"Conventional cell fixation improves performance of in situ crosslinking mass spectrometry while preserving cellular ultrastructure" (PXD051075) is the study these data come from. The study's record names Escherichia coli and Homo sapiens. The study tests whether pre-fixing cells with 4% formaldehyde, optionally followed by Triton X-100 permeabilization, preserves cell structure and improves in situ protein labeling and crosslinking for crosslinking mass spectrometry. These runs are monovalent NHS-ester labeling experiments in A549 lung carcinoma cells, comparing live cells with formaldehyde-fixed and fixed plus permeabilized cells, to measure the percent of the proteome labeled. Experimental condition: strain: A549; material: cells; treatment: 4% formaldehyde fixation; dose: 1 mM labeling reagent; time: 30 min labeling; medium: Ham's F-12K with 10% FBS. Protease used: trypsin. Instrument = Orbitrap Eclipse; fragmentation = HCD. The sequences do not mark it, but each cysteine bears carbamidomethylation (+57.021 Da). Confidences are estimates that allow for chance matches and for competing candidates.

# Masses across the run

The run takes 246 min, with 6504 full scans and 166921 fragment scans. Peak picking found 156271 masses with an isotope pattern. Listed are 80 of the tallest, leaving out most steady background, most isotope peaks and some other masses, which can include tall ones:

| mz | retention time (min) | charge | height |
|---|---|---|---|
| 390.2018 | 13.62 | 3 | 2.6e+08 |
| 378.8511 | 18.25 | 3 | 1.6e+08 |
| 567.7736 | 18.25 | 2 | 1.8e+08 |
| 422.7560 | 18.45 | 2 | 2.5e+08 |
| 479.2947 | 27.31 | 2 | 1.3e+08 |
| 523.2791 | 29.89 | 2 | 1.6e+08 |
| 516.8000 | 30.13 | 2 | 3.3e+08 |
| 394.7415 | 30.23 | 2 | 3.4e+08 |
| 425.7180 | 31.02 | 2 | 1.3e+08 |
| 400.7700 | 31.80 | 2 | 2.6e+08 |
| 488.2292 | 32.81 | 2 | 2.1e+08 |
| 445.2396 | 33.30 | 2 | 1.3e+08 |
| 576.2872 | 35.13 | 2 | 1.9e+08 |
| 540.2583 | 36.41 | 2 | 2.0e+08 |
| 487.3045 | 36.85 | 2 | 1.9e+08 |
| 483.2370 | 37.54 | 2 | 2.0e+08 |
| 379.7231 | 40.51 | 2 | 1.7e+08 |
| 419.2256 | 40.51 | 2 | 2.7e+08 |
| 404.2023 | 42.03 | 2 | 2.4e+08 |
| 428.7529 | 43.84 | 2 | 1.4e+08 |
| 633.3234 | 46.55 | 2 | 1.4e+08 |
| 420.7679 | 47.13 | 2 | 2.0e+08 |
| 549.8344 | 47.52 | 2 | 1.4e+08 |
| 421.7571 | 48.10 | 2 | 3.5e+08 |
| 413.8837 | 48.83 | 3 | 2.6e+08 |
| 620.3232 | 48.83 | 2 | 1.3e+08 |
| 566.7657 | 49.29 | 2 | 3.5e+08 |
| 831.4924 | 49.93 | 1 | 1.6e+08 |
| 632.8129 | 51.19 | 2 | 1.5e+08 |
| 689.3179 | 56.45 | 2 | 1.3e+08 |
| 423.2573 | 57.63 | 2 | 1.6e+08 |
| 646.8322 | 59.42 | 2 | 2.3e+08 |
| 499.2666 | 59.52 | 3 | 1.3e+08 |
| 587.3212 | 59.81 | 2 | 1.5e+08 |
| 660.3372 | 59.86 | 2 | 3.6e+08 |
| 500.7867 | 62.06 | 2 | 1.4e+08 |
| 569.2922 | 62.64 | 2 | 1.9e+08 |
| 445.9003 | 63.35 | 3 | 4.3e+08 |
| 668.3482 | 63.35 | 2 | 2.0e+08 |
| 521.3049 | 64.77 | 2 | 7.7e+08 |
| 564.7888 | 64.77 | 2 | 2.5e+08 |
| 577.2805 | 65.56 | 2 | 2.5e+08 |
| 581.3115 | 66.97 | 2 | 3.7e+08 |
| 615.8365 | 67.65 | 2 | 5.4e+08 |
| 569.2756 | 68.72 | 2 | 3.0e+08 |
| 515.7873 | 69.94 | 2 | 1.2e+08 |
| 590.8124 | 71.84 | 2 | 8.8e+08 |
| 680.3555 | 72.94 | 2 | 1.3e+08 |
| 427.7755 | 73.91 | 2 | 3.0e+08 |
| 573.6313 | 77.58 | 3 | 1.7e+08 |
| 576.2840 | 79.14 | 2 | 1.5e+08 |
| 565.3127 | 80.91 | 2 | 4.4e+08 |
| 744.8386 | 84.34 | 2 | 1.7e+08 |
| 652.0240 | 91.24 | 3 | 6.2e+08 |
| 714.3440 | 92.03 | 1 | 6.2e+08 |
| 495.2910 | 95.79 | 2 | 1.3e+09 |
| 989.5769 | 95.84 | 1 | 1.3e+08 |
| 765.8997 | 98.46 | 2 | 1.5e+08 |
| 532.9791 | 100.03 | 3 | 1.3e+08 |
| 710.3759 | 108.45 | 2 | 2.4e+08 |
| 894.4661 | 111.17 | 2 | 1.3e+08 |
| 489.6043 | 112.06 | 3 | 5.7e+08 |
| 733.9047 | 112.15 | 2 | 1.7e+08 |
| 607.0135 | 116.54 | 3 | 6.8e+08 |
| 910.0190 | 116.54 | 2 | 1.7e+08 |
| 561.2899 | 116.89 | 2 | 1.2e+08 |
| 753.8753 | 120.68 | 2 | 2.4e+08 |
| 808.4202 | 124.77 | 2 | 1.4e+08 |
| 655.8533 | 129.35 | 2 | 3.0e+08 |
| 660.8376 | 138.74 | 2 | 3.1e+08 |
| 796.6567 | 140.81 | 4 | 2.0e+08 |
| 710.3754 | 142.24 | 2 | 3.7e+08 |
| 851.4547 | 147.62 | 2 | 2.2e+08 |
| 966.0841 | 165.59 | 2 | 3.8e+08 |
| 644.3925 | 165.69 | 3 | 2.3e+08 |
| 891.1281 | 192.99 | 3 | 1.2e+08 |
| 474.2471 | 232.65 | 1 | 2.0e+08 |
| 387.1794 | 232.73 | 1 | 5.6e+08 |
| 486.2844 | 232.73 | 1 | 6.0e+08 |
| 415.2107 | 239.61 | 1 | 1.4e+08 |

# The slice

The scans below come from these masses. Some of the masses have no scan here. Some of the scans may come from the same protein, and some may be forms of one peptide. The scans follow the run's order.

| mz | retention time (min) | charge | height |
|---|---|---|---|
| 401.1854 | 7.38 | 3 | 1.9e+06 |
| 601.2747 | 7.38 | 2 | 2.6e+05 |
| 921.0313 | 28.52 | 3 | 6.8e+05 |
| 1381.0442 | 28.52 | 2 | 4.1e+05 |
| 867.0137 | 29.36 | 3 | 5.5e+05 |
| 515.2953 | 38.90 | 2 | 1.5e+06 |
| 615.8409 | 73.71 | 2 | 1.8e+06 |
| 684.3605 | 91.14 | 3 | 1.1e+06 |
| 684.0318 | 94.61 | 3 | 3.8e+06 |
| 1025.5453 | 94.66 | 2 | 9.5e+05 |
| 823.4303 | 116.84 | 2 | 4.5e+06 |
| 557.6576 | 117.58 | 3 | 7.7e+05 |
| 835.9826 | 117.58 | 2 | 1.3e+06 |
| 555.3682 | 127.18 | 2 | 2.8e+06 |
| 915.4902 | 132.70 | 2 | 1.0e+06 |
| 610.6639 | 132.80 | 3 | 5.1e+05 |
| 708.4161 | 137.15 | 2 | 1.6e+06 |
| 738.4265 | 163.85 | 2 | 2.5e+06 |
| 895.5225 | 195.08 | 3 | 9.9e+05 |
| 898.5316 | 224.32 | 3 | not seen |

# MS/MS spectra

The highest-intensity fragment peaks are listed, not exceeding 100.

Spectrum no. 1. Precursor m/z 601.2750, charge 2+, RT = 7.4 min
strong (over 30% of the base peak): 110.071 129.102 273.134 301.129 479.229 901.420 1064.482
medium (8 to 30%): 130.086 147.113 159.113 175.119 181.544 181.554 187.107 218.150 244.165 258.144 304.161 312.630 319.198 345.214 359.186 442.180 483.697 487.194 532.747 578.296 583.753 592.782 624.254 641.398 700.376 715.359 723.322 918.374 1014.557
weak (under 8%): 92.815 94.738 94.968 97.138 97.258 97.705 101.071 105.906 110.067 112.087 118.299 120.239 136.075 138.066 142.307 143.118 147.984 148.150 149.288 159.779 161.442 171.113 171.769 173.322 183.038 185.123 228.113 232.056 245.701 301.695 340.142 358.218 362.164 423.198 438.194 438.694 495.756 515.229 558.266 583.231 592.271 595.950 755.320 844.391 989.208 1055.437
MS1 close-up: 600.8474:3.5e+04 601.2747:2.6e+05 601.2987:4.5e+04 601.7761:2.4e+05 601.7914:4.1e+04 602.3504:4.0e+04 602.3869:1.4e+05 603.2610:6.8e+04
Candidate: HYGEHVCTAK (confidence 99%)
Fragment ions:
mz,ion
110.071,imm H
129.102,y1-H2O
130.086,y1-NH3
136.075,imm Y
147.113,y1
218.150,y2
273.134,a2
301.129,b2
312.630,b5++
319.198,y3
340.142,b3-H2O
362.164,b6++
423.198,int(GEHV)
442.180,b7++
479.229,y4
483.697,b8-H2O++
487.194,b4
532.747,y9++
578.296,y5
592.271,precursor-H2O++
624.254,b5
715.359,y6
723.322,b6
844.391,y7
901.420,y8
1055.437,b9
1064.482,y9

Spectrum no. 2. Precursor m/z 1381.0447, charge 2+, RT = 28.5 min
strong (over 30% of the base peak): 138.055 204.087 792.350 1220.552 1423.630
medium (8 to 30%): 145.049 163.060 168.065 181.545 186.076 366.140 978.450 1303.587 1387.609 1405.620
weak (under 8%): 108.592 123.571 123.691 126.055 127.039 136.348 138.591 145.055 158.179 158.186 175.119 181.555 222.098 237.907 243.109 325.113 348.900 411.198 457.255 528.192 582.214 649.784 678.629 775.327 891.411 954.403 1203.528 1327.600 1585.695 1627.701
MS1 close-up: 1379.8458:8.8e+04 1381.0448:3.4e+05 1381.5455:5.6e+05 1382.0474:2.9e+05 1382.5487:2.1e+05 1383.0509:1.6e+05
Candidate: N[+1540.5285]QSVPLSCCR (confidence 90%)
Fragment ions:
mz,ion
138.055,oxonium HexNAc fragment
168.065,oxonium HexNAc-2H2O
175.119,y1
186.076,oxonium HexNAc-H2O
204.087,oxonium HexNAc
243.109,b2
366.140,oxonium HexHexNAc
411.198,b4-H2O
528.192,oxonium Hex2HexNAc
582.214,y4
775.327,y6-NH3
792.350,y6
891.411,y7
978.450,y8
1220.552,Y0
1423.630,Y1

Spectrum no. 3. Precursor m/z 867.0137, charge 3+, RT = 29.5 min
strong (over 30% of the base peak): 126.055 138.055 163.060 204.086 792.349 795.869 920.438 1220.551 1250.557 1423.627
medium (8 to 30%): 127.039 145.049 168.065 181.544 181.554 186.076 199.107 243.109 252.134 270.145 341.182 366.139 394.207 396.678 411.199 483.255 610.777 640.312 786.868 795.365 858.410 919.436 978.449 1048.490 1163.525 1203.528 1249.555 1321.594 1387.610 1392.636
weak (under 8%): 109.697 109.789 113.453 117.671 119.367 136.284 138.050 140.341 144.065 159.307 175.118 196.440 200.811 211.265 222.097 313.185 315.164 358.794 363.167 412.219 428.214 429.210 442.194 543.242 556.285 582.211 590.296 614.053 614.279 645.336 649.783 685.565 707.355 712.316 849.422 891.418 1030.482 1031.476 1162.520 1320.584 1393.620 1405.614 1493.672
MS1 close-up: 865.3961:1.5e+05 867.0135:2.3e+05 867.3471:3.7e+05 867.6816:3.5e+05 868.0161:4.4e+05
Candidate: N[+1378.4757]QSVPLSCCR (confidence 90%)
Fragment ions:
mz,ion
138.055,oxonium HexNAc fragment
144.065,oxonium HexNAc fragment
168.065,oxonium HexNAc-2H2O
175.118,y1
186.076,oxonium HexNAc-H2O
204.086,oxonium HexNAc
243.109,b2
315.164,int(QSV)
366.139,oxonium HexHexNAc
396.678,y6++
411.199,b4-H2O
412.219,int(QSVP)
429.210,b4
582.211,y4
610.777,Y0++
712.316,Y1++
792.349,y6
891.418,y7
978.449,y8
1220.551,Y0
1423.627,Y1

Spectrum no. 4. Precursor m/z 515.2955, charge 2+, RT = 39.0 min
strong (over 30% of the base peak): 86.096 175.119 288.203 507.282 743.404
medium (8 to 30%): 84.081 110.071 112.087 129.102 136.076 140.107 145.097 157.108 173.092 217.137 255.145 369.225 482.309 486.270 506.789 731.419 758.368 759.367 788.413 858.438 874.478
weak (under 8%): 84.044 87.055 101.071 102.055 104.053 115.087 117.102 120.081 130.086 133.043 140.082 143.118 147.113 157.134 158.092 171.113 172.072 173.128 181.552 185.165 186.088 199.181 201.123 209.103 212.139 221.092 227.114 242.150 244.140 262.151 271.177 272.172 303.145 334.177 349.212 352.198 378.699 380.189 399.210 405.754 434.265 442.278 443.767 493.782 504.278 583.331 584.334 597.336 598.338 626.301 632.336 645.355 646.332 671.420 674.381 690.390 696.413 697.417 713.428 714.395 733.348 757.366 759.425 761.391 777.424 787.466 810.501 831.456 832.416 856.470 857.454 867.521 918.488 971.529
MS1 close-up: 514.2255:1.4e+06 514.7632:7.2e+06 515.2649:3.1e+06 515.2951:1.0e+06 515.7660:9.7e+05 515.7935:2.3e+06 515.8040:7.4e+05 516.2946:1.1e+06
Candidate: YGLLK[+56.0262]HSR (confidence 75%); alternatively something unlisted (confidence 25%)
Fragment ions:
mz,ion
86.096,imm L/I
110.071,imm H
112.087,imm R-NH3
136.076,imm Y
157.108,y1-H2O
158.092,y1-NH3
175.119,y1
221.092,b2
244.140,y2-H2O
262.151,y2
334.177,b3
399.210,y3
583.331,y4
696.413,y5

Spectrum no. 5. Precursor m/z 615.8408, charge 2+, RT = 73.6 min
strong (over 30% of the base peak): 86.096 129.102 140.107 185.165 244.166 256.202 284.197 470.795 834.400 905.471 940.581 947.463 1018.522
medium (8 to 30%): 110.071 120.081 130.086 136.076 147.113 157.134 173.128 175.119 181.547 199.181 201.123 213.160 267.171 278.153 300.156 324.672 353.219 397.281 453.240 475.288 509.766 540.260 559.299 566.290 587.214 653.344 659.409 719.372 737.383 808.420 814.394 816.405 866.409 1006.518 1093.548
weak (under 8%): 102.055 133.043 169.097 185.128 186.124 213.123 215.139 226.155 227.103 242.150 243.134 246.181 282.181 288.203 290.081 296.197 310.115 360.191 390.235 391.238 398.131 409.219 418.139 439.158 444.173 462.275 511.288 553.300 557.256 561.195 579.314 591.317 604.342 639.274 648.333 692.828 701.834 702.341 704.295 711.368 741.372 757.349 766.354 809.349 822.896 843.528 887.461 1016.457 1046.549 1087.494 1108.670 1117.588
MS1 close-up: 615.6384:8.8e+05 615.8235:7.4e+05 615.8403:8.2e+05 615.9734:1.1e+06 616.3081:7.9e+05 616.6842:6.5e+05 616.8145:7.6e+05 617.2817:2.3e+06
Candidate: LVK[+56.0262]DQEALMK (confidence 90%)
Fragment ions:
mz,ion
86.096,imm L/I
102.055,imm E
129.102,y1-H2O
130.086,y1-NH3
147.113,y1
185.165,a2
213.160,b2
278.153,y2
360.191,y6++
391.238,y3
397.281,b3
444.173,int(DQEA)
462.275,y4
509.766,y8++
557.256,int(K[+56.0262]DQE)
559.299,y9++
591.317,y5
719.372,y6
834.400,y7
1018.522,y8
1117.588,y9

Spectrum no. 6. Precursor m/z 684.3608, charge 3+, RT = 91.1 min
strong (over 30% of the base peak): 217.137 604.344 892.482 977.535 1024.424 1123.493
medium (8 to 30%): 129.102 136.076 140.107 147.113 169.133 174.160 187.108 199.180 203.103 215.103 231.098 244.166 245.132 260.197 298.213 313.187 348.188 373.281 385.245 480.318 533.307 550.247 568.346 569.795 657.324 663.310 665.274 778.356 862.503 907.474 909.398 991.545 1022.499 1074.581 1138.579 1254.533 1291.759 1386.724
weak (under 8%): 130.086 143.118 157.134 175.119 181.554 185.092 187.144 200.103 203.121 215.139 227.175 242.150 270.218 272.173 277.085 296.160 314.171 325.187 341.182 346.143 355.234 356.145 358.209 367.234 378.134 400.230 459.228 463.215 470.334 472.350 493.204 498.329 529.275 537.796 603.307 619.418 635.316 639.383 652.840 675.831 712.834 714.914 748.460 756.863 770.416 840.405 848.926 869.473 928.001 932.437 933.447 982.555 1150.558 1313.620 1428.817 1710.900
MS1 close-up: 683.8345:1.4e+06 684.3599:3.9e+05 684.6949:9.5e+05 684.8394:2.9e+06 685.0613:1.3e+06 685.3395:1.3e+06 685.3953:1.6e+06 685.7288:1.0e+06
Candidate: LLQALAQYQN[+0.9840]HLQEQPR (confidence 90%)
Fragment ions:
mz,ion
136.076,imm Y
175.119,y1
199.180,a2
227.175,b2
272.173,y2
355.234,b3
400.230,y3
529.275,y4
712.834,y11-NH3++
756.863,y12++
770.416,y6
840.405,y14-NH3++
848.926,y14++
907.474,y7
1022.499,y8
1150.558,y9
1313.620,y10

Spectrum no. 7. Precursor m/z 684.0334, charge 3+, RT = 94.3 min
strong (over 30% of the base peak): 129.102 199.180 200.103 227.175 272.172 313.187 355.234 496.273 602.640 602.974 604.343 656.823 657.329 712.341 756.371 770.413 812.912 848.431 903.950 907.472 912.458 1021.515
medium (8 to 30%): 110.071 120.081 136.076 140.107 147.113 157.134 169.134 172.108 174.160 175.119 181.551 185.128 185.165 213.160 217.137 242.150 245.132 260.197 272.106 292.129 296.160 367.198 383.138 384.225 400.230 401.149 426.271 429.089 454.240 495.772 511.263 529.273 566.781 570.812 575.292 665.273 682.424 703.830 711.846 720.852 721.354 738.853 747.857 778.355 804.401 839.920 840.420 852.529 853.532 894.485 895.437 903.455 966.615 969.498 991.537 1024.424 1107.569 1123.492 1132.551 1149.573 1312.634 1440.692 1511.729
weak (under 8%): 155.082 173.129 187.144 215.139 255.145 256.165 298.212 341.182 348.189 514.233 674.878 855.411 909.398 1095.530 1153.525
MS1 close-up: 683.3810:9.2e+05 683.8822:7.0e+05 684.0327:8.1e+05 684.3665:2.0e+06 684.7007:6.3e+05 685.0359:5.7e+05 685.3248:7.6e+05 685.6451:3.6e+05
Relative to scan 6, the neutral mass is about 0.98 Da lighter. Recurring here: that scan's b2, b3, y1, y2, y3, y4, y6 and y7. Shifted by that mass, divided by the ion's charge: scan 6's y8 to 1021.515, y9 to 1149.573, y10 to 1312.634, y12++ to 756.371, y14++ to 848.431.
Candidate: LLQALAQYQNHLQEQPR (confidence 99%)
Fragment ions:
mz,ion
110.071,imm H
136.076,imm Y
157.134,int(AL-CO)
172.108,int(QA-CO)
175.119,y1
185.128,int(AL)
199.180,a2
200.103,int(QA)
227.175,b2
242.150,int(LQ)
255.145,y2-NH3
256.165,int(ALA)
272.172,y2
292.129,int(QY)
313.187,int(LQA)
355.234,b3
384.225,int(QALA)
400.230,y3
426.271,b4
454.240,y7++
511.263,y8++
529.273,y4
566.781,y9-NH3++
575.292,y9++
656.823,y10++
657.329,y5
711.846,y11-H2O++
712.341,y11-NH3++
720.852,y11++
721.354,y11++ M+1
747.857,y12-NH3++
756.371,y12++
770.413,y6
804.401,y13-NH3++
812.912,y13++
839.920,y14-NH3++
840.420,y14-NH3++ M+1
848.431,y14++
903.455,y15-H2O++
903.950,y15-NH3++
907.472,y7
912.458,y15++
1021.515,y8
1132.551,y9-NH3
1149.573,y9
1312.634,y10
1440.692,y11
1511.729,y12

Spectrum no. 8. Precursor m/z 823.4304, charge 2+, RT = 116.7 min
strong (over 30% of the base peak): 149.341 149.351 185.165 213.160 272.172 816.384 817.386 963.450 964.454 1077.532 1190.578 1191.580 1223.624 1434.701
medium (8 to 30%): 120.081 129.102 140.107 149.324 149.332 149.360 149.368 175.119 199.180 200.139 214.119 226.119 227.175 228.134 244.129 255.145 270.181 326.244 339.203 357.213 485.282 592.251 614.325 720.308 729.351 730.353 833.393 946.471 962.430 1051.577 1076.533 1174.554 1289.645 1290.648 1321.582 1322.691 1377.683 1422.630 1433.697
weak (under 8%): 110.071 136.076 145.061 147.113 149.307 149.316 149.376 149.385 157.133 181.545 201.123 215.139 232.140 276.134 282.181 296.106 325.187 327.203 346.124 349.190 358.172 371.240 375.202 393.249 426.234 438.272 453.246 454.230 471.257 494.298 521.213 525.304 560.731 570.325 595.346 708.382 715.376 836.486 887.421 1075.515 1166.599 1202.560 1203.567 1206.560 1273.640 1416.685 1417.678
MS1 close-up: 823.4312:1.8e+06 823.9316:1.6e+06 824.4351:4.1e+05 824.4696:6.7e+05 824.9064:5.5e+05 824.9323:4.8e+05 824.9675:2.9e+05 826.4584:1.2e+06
Candidate: LVGSVNLFSDENVPR (confidence 99%)
Fragment ions:
mz,ion
120.081,imm F
175.119,y1
185.165,a2
213.160,b2
226.119,int(VGS-H2O)
244.129,int(VGS)
255.145,y2-NH3
270.181,b3
272.172,y2
327.203,int(VNL)
339.203,b4-H2O
357.213,b4
358.172,int(GSVN)
371.240,y3
375.202,int(NLF)
438.272,b5-H2O
485.282,y4
570.325,b6
614.325,y5
729.351,y6
816.384,y7
817.386,y7 M+1
963.450,y8
1076.533,y9
1190.578,y10
1289.645,y11
1416.685,y13-NH3
1417.678,y13-NH3 M+1
1433.697,y13

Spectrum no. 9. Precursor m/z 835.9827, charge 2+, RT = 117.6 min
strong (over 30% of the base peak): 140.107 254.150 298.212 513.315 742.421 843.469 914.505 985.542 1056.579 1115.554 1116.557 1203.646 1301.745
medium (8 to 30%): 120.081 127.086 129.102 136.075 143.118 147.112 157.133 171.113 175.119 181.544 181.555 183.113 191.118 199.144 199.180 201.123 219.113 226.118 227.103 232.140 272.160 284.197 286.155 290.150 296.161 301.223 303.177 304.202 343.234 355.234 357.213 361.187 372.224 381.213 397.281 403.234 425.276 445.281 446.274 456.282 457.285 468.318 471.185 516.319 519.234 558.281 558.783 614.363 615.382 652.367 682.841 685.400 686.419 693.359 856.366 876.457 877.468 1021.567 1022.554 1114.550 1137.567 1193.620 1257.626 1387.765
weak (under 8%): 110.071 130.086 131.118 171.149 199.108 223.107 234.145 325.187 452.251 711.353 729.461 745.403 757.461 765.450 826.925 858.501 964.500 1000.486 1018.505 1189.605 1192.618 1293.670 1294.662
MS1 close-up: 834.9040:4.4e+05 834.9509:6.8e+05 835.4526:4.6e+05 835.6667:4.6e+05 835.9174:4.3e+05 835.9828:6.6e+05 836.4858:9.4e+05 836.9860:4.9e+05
Candidate: AVLK[+56.0262]FAAATGATPIAGR (confidence 90%)
Fragment ions:
mz,ion
120.081,imm F
143.118,a2
171.113,b2
175.119,y1
232.140,y2
284.197,b3
290.150,int(FAA)
303.177,y3
361.187,int(FAAA)
397.281,int(VLK[+56.0262])
403.234,int(K[+56.0262]FA)
445.281,int(LK[+56.0262]F)
468.318,b4
513.315,y5
516.319,int(LK[+56.0262]FA)
614.363,y6
615.382,b5
685.400,y7
686.419,b6
729.461,a7
742.421,y8
757.461,b7
843.469,y9
914.505,y10
985.542,y11
1056.579,y12
1203.646,y13
1387.765,y14

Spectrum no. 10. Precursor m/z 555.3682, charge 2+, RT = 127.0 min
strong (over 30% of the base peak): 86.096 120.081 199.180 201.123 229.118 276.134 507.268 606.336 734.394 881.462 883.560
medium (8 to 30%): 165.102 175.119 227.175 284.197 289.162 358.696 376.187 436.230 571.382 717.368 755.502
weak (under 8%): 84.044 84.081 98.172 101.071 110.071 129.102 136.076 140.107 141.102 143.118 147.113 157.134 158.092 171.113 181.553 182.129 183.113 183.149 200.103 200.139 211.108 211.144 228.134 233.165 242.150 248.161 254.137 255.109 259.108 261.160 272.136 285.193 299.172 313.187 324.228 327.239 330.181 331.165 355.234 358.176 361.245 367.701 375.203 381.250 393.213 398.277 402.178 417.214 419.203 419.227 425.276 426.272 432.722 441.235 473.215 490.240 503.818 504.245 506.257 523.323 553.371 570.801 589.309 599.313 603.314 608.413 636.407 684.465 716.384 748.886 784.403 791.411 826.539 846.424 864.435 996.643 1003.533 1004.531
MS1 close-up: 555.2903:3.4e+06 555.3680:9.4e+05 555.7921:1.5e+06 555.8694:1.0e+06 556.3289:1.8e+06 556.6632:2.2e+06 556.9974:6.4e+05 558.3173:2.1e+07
Candidate: LLGAALPLLTK (confidence 99%)
Fragment ions:
mz,ion
84.081,imm K-NH3
86.096,imm L/I
129.102,y1-H2O
147.113,y1
199.180,a2
200.103,int(GAA)
227.175,b2
242.150,int(LGA)
248.161,y2
284.197,b3
313.187,int(LGAA)
324.228,int(LPL)
327.239,a4
355.234,b4
361.245,y3
398.277,a5
425.276,int(PLLT)
426.272,b5
553.371,y5-H2O
571.382,y5
608.413,a7
636.407,b7
684.465,y6
755.502,y7
826.539,y8
883.560,y9
996.643,y10
Probable co-eluting peptide: DLFQVAFNR, 2+, precursor 555.29. Ions: y1 175.119, b2 229.118, y2 289.162, b3 376.187, y3 436.230, b4 504.245, y4 507.268, b5 603.314, y5 606.336, y6 734.394, y7 881.462

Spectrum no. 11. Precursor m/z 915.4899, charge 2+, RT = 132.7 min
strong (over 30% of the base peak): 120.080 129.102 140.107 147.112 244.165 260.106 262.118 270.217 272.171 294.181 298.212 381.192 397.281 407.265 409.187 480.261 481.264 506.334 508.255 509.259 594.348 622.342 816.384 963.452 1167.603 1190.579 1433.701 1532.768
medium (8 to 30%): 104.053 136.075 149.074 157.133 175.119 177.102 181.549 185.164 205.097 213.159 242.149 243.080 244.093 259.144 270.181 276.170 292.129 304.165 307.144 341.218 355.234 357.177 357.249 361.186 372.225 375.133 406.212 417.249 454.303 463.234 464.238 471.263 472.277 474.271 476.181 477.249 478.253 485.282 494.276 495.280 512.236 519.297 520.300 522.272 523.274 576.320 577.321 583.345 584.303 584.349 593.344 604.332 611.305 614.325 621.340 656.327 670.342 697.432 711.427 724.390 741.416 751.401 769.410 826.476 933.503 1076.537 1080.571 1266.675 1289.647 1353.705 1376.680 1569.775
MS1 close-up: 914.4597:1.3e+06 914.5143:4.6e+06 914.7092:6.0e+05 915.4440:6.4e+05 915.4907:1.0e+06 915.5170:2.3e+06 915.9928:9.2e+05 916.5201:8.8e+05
Against scan 8, this peptide measures about 184.12 Da heavier. Recurring here: that scan's y4, y5, y7, y8, y9, y10, y11 and y13. Shifted by that mass: scan 8's b2 to 397.281 (b3 here), b3 to 454.303 (b4 here).
Candidate: K[+56.0262]LVGSVNLFSDENVPR (confidence 90%)
Fragment ions:
mz,ion
120.080,imm F
157.133,a1
175.119,y1
270.181,int(LVG)
270.217,a2
272.171,y2
298.212,b2
397.281,b3
454.303,b4
474.271,int(VNLF)
485.282,y4
614.325,y5
816.384,y7
963.452,y8
1076.537,y9
1190.579,y10
1289.647,y11
1376.680,y12
1433.701,y13
1532.768,y14

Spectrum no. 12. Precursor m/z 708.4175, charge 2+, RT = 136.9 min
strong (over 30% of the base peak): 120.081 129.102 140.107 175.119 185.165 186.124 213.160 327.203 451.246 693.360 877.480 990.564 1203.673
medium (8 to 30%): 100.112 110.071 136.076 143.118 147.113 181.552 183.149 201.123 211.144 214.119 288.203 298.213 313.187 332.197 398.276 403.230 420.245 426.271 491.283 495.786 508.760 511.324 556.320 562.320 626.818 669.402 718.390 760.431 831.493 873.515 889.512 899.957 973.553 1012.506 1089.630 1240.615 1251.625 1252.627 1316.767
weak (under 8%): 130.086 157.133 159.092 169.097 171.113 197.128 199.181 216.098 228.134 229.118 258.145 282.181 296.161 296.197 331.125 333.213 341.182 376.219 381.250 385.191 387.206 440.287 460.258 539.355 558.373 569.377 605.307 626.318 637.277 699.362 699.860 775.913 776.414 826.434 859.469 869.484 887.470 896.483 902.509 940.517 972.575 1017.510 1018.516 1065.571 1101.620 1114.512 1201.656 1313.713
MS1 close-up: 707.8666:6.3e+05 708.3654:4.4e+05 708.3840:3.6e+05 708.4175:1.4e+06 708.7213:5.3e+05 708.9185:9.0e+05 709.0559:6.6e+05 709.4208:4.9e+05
Candidate: LVNVLK[+56.0262]MAASSVK (confidence 90%)
Fragment ions:
mz,ion
129.102,y1-H2O
130.086,y1-NH3
147.113,y1
185.165,a2
186.124,int(VN-CO)
213.160,b2
214.119,int(VN)
298.213,int(LK[+56.0262])
313.187,int(VNV)
327.203,b3
333.213,y3
387.206,int(K[+56.0262]MA)
398.276,a4
420.245,y4
426.271,b4
491.283,y5
495.786,y9++
511.324,int(NVLK[+56.0262])
539.355,b5
562.320,y6
693.360,y7
859.469,y8-H2O
877.480,y8
990.564,y9
1089.630,y10
1203.673,y11

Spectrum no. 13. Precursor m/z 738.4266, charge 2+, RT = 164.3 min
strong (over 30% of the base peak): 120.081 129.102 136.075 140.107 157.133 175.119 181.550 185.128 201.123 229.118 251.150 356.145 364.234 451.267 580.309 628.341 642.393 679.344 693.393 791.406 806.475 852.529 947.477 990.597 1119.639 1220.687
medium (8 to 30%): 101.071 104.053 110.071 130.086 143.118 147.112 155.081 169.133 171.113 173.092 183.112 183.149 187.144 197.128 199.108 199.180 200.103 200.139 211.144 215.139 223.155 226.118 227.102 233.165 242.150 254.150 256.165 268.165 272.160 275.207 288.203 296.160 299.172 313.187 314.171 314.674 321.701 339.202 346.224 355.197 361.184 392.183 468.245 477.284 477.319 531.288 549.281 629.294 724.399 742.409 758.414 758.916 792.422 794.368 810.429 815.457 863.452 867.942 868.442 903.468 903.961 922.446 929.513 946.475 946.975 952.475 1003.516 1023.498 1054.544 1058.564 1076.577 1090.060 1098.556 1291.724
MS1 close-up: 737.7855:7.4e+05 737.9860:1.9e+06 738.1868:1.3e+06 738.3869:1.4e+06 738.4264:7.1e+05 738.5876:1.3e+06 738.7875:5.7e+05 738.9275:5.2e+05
Candidate: LAATEK[+56.0262]LLEYLR (confidence 90%)
Fragment ions:
mz,ion
136.075,imm Y
157.133,a2
175.119,y1
185.128,b2
256.165,b3
288.203,y2
339.202,b4-H2O
451.267,y3
468.245,b5-H2O
580.309,y4
693.393,y5
806.475,y6
990.597,y7
1119.639,y8
1220.687,y9
1291.724,y10

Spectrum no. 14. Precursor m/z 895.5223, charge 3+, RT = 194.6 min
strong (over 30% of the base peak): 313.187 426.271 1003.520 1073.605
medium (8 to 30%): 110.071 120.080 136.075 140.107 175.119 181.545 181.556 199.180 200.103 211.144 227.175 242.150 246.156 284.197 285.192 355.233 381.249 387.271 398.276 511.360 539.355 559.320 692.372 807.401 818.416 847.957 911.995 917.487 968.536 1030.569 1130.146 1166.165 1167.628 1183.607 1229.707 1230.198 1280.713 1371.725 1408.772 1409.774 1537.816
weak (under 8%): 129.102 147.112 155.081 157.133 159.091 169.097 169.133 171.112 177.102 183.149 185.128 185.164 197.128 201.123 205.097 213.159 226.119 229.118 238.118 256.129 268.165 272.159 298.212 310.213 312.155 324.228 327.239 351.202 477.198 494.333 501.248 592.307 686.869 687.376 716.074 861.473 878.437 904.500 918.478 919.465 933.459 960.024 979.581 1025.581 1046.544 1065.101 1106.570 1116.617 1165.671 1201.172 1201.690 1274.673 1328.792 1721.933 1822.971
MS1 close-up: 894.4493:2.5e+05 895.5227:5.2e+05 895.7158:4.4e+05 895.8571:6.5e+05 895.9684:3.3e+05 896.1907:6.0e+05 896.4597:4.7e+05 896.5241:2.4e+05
Relative to scan 10, this peptide measures about 1574.82 Da heavier. The peaks in common include scan 10's b2, b3, b4 and b5. Moved by the same mass: that scan's y1 to 1721.933 (y14 here), y2 to 1822.971 (y15 here).
Candidate: LLGAALPLLTK[+56.0262]EQLHLVMQGDVIR (confidence 90%)
Fragment ions:
mz,ion
110.071,imm H
157.133,int(AL-CO)
171.112,int(LG)
175.119,y1
183.149,int(LP-CO)
185.128,int(AL)
185.164,int(LV-CO)
199.180,a2
200.103,int(GAA)
211.144,int(LP)
213.159,int(LV)
227.175,b2
242.150,int(QL)
284.197,b3
313.187,int(LGAA)
324.228,int(LPL)
327.239,a4
355.233,b4
387.271,y3
398.276,a5
426.271,b5
511.360,a6
539.355,b6
559.320,y5
687.376,y6
818.416,y7
861.473,y14++
911.995,y15++
917.487,y8
960.024,y16-NH3++
968.536,y16++
1030.569,y9
1065.101,y18-NH3++
1073.605,y18++
1130.146,y19++
1165.671,y20++
1166.165,y20++ M+1
1167.628,y10
1280.713,y11
1408.772,y12
1409.774,y12 M+1
1537.816,y13
1721.933,y14
1822.971,y15

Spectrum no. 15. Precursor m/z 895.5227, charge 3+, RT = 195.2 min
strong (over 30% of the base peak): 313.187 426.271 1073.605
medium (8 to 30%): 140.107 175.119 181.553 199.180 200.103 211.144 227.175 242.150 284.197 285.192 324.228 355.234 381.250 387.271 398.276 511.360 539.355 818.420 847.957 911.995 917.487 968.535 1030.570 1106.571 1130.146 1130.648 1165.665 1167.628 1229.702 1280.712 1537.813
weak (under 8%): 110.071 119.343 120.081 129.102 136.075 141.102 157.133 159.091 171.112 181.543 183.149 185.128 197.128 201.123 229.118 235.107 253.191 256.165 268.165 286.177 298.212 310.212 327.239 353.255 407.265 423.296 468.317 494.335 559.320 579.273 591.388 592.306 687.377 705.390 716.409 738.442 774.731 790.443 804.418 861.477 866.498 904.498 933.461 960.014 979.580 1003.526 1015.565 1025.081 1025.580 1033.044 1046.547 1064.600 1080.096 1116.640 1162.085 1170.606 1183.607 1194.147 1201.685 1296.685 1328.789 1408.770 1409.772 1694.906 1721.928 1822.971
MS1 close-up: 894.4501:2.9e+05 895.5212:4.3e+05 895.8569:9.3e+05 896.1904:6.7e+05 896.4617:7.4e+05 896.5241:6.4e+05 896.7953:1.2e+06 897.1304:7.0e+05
The same precursor as scan 14. Shared peaks include scan 14's y14, y14++, y15, y15++, y16++, y18++, y19++ and y20++.
Candidate: LLGAALPLLTK[+56.0262]EQLHLVMQGDVIR (confidence 90%)
Fragment ions:
mz,ion
110.071,imm H
157.133,int(AL-CO)
171.112,int(LG)
175.119,y1
183.149,int(LP-CO)
185.128,int(AL)
199.180,a2
200.103,int(GAA)
211.144,int(LP)
227.175,b2
242.150,int(QL)
256.165,int(AAL)
268.165,int(TK[+56.0262]-H2O)
284.197,b3
286.177,int(TK[+56.0262])
313.187,int(LGAA)
324.228,int(LPL)
327.239,a4
355.234,b4
387.271,y3
398.276,a5
426.271,b5
511.360,a6
539.355,b6
559.320,y5
687.377,y6
738.442,int(PLLTK[+56.0262]E)
818.420,y7
861.477,y14++
911.995,y15++
917.487,y8
968.535,y16++
1025.081,y17++
1025.580,y17++ M+1
1030.570,y9
1064.600,y18-H2O++
1073.605,y18++
1130.146,y19++
1130.648,y19++ M+1
1165.665,y20++
1167.628,y10
1229.702,y22++
1280.712,y11
1408.770,y12
1409.772,y12 M+1
1537.813,y13
1721.928,y14
1822.971,y15

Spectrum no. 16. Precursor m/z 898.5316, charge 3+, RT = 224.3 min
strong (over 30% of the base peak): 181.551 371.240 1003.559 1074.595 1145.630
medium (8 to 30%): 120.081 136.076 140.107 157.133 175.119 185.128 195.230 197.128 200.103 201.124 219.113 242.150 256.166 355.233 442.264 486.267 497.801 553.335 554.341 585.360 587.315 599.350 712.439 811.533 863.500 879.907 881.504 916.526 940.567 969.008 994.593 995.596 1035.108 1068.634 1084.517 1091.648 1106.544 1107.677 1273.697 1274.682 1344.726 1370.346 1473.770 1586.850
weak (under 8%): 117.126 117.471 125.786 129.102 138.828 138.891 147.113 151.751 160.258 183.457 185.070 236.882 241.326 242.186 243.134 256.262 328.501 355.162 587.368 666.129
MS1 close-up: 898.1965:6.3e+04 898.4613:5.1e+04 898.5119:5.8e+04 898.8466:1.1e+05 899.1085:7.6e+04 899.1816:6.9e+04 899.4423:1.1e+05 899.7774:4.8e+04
Candidate: K[+56.0262]ALVDILSEVSKATLQEILPEVLK as its M+1 isotope (confidence 40%); alternatively something unlisted (confidence 60%)
Fragment ions:
mz,ion
129.102,y1-H2O
147.113,y1
157.133,a1
185.128,b3++
242.186,y2-H2O
256.166,b2
585.360,y5
811.533,y7
940.567,y8
1068.634,y9

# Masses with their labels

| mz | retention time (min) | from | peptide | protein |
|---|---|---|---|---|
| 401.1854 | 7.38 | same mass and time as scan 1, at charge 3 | HYGEHVCTAK | MYBBP1A |
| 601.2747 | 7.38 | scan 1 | HYGEHVCTAK | MYBBP1A |
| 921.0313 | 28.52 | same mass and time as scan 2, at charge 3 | N[+1540.5285]QSVPLSCCR | TSPAN3 |
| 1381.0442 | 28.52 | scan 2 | N[+1540.5285]QSVPLSCCR | TSPAN3 |
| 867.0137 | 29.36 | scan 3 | N[+1378.4757]QSVPLSCCR | TSPAN3 |
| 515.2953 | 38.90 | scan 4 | YGLLK[+56.0262]HSR (uncertain) | MYBBP1A, if the peptide is right |
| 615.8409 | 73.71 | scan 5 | LVK[+56.0262]DQEALMK | MYBBP1A |
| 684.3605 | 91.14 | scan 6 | LLQALAQYQN[+0.9840]HLQEQPR | MYBBP1A |
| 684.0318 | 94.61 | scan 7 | LLQALAQYQNHLQEQPR | MYBBP1A |
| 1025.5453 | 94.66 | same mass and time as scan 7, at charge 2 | LLQALAQYQNHLQEQPR | MYBBP1A |
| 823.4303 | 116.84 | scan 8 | LVGSVNLFSDENVPR | MYBBP1A |
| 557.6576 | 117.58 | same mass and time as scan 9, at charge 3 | AVLK[+56.0262]FAAATGATPIAGR | RPSA2 (or a close relative) |
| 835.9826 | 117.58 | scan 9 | AVLK[+56.0262]FAAATGATPIAGR | RPSA2 (or a close relative) |
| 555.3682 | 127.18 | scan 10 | LLGAALPLLTK | MYBBP1A |
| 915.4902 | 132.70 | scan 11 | K[+56.0262]LVGSVNLFSDENVPR | MYBBP1A |
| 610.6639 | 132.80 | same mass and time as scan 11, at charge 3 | K[+56.0262]LVGSVNLFSDENVPR | MYBBP1A |
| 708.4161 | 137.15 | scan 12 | LVNVLK[+56.0262]MAASSVK | MYBBP1A |
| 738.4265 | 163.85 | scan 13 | LAATEK[+56.0262]LLEYLR | MYBBP1A |
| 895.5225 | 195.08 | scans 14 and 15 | LLGAALPLLTK[+56.0262]EQLHLVMQGDVIR | MYBBP1A |
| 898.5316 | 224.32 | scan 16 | K[+56.0262]ALVDILSEVSKATLQEILPEVLK as its M+1 isotope (only a guess) | MYBBP1A, if the peptide is right |

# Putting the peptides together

- Scans 1, 5, 6, 7, 8, 10, 11, 12, 13, 14 and 15: 9 peptides of Myb-binding protein 1A (MYBBP1A, Q9BQG0). These scans cover residues 51-62, 149-158, 162-178, 231-259 and 308-341 of its 1328 residues. Scans 4 and 16 may belong here too.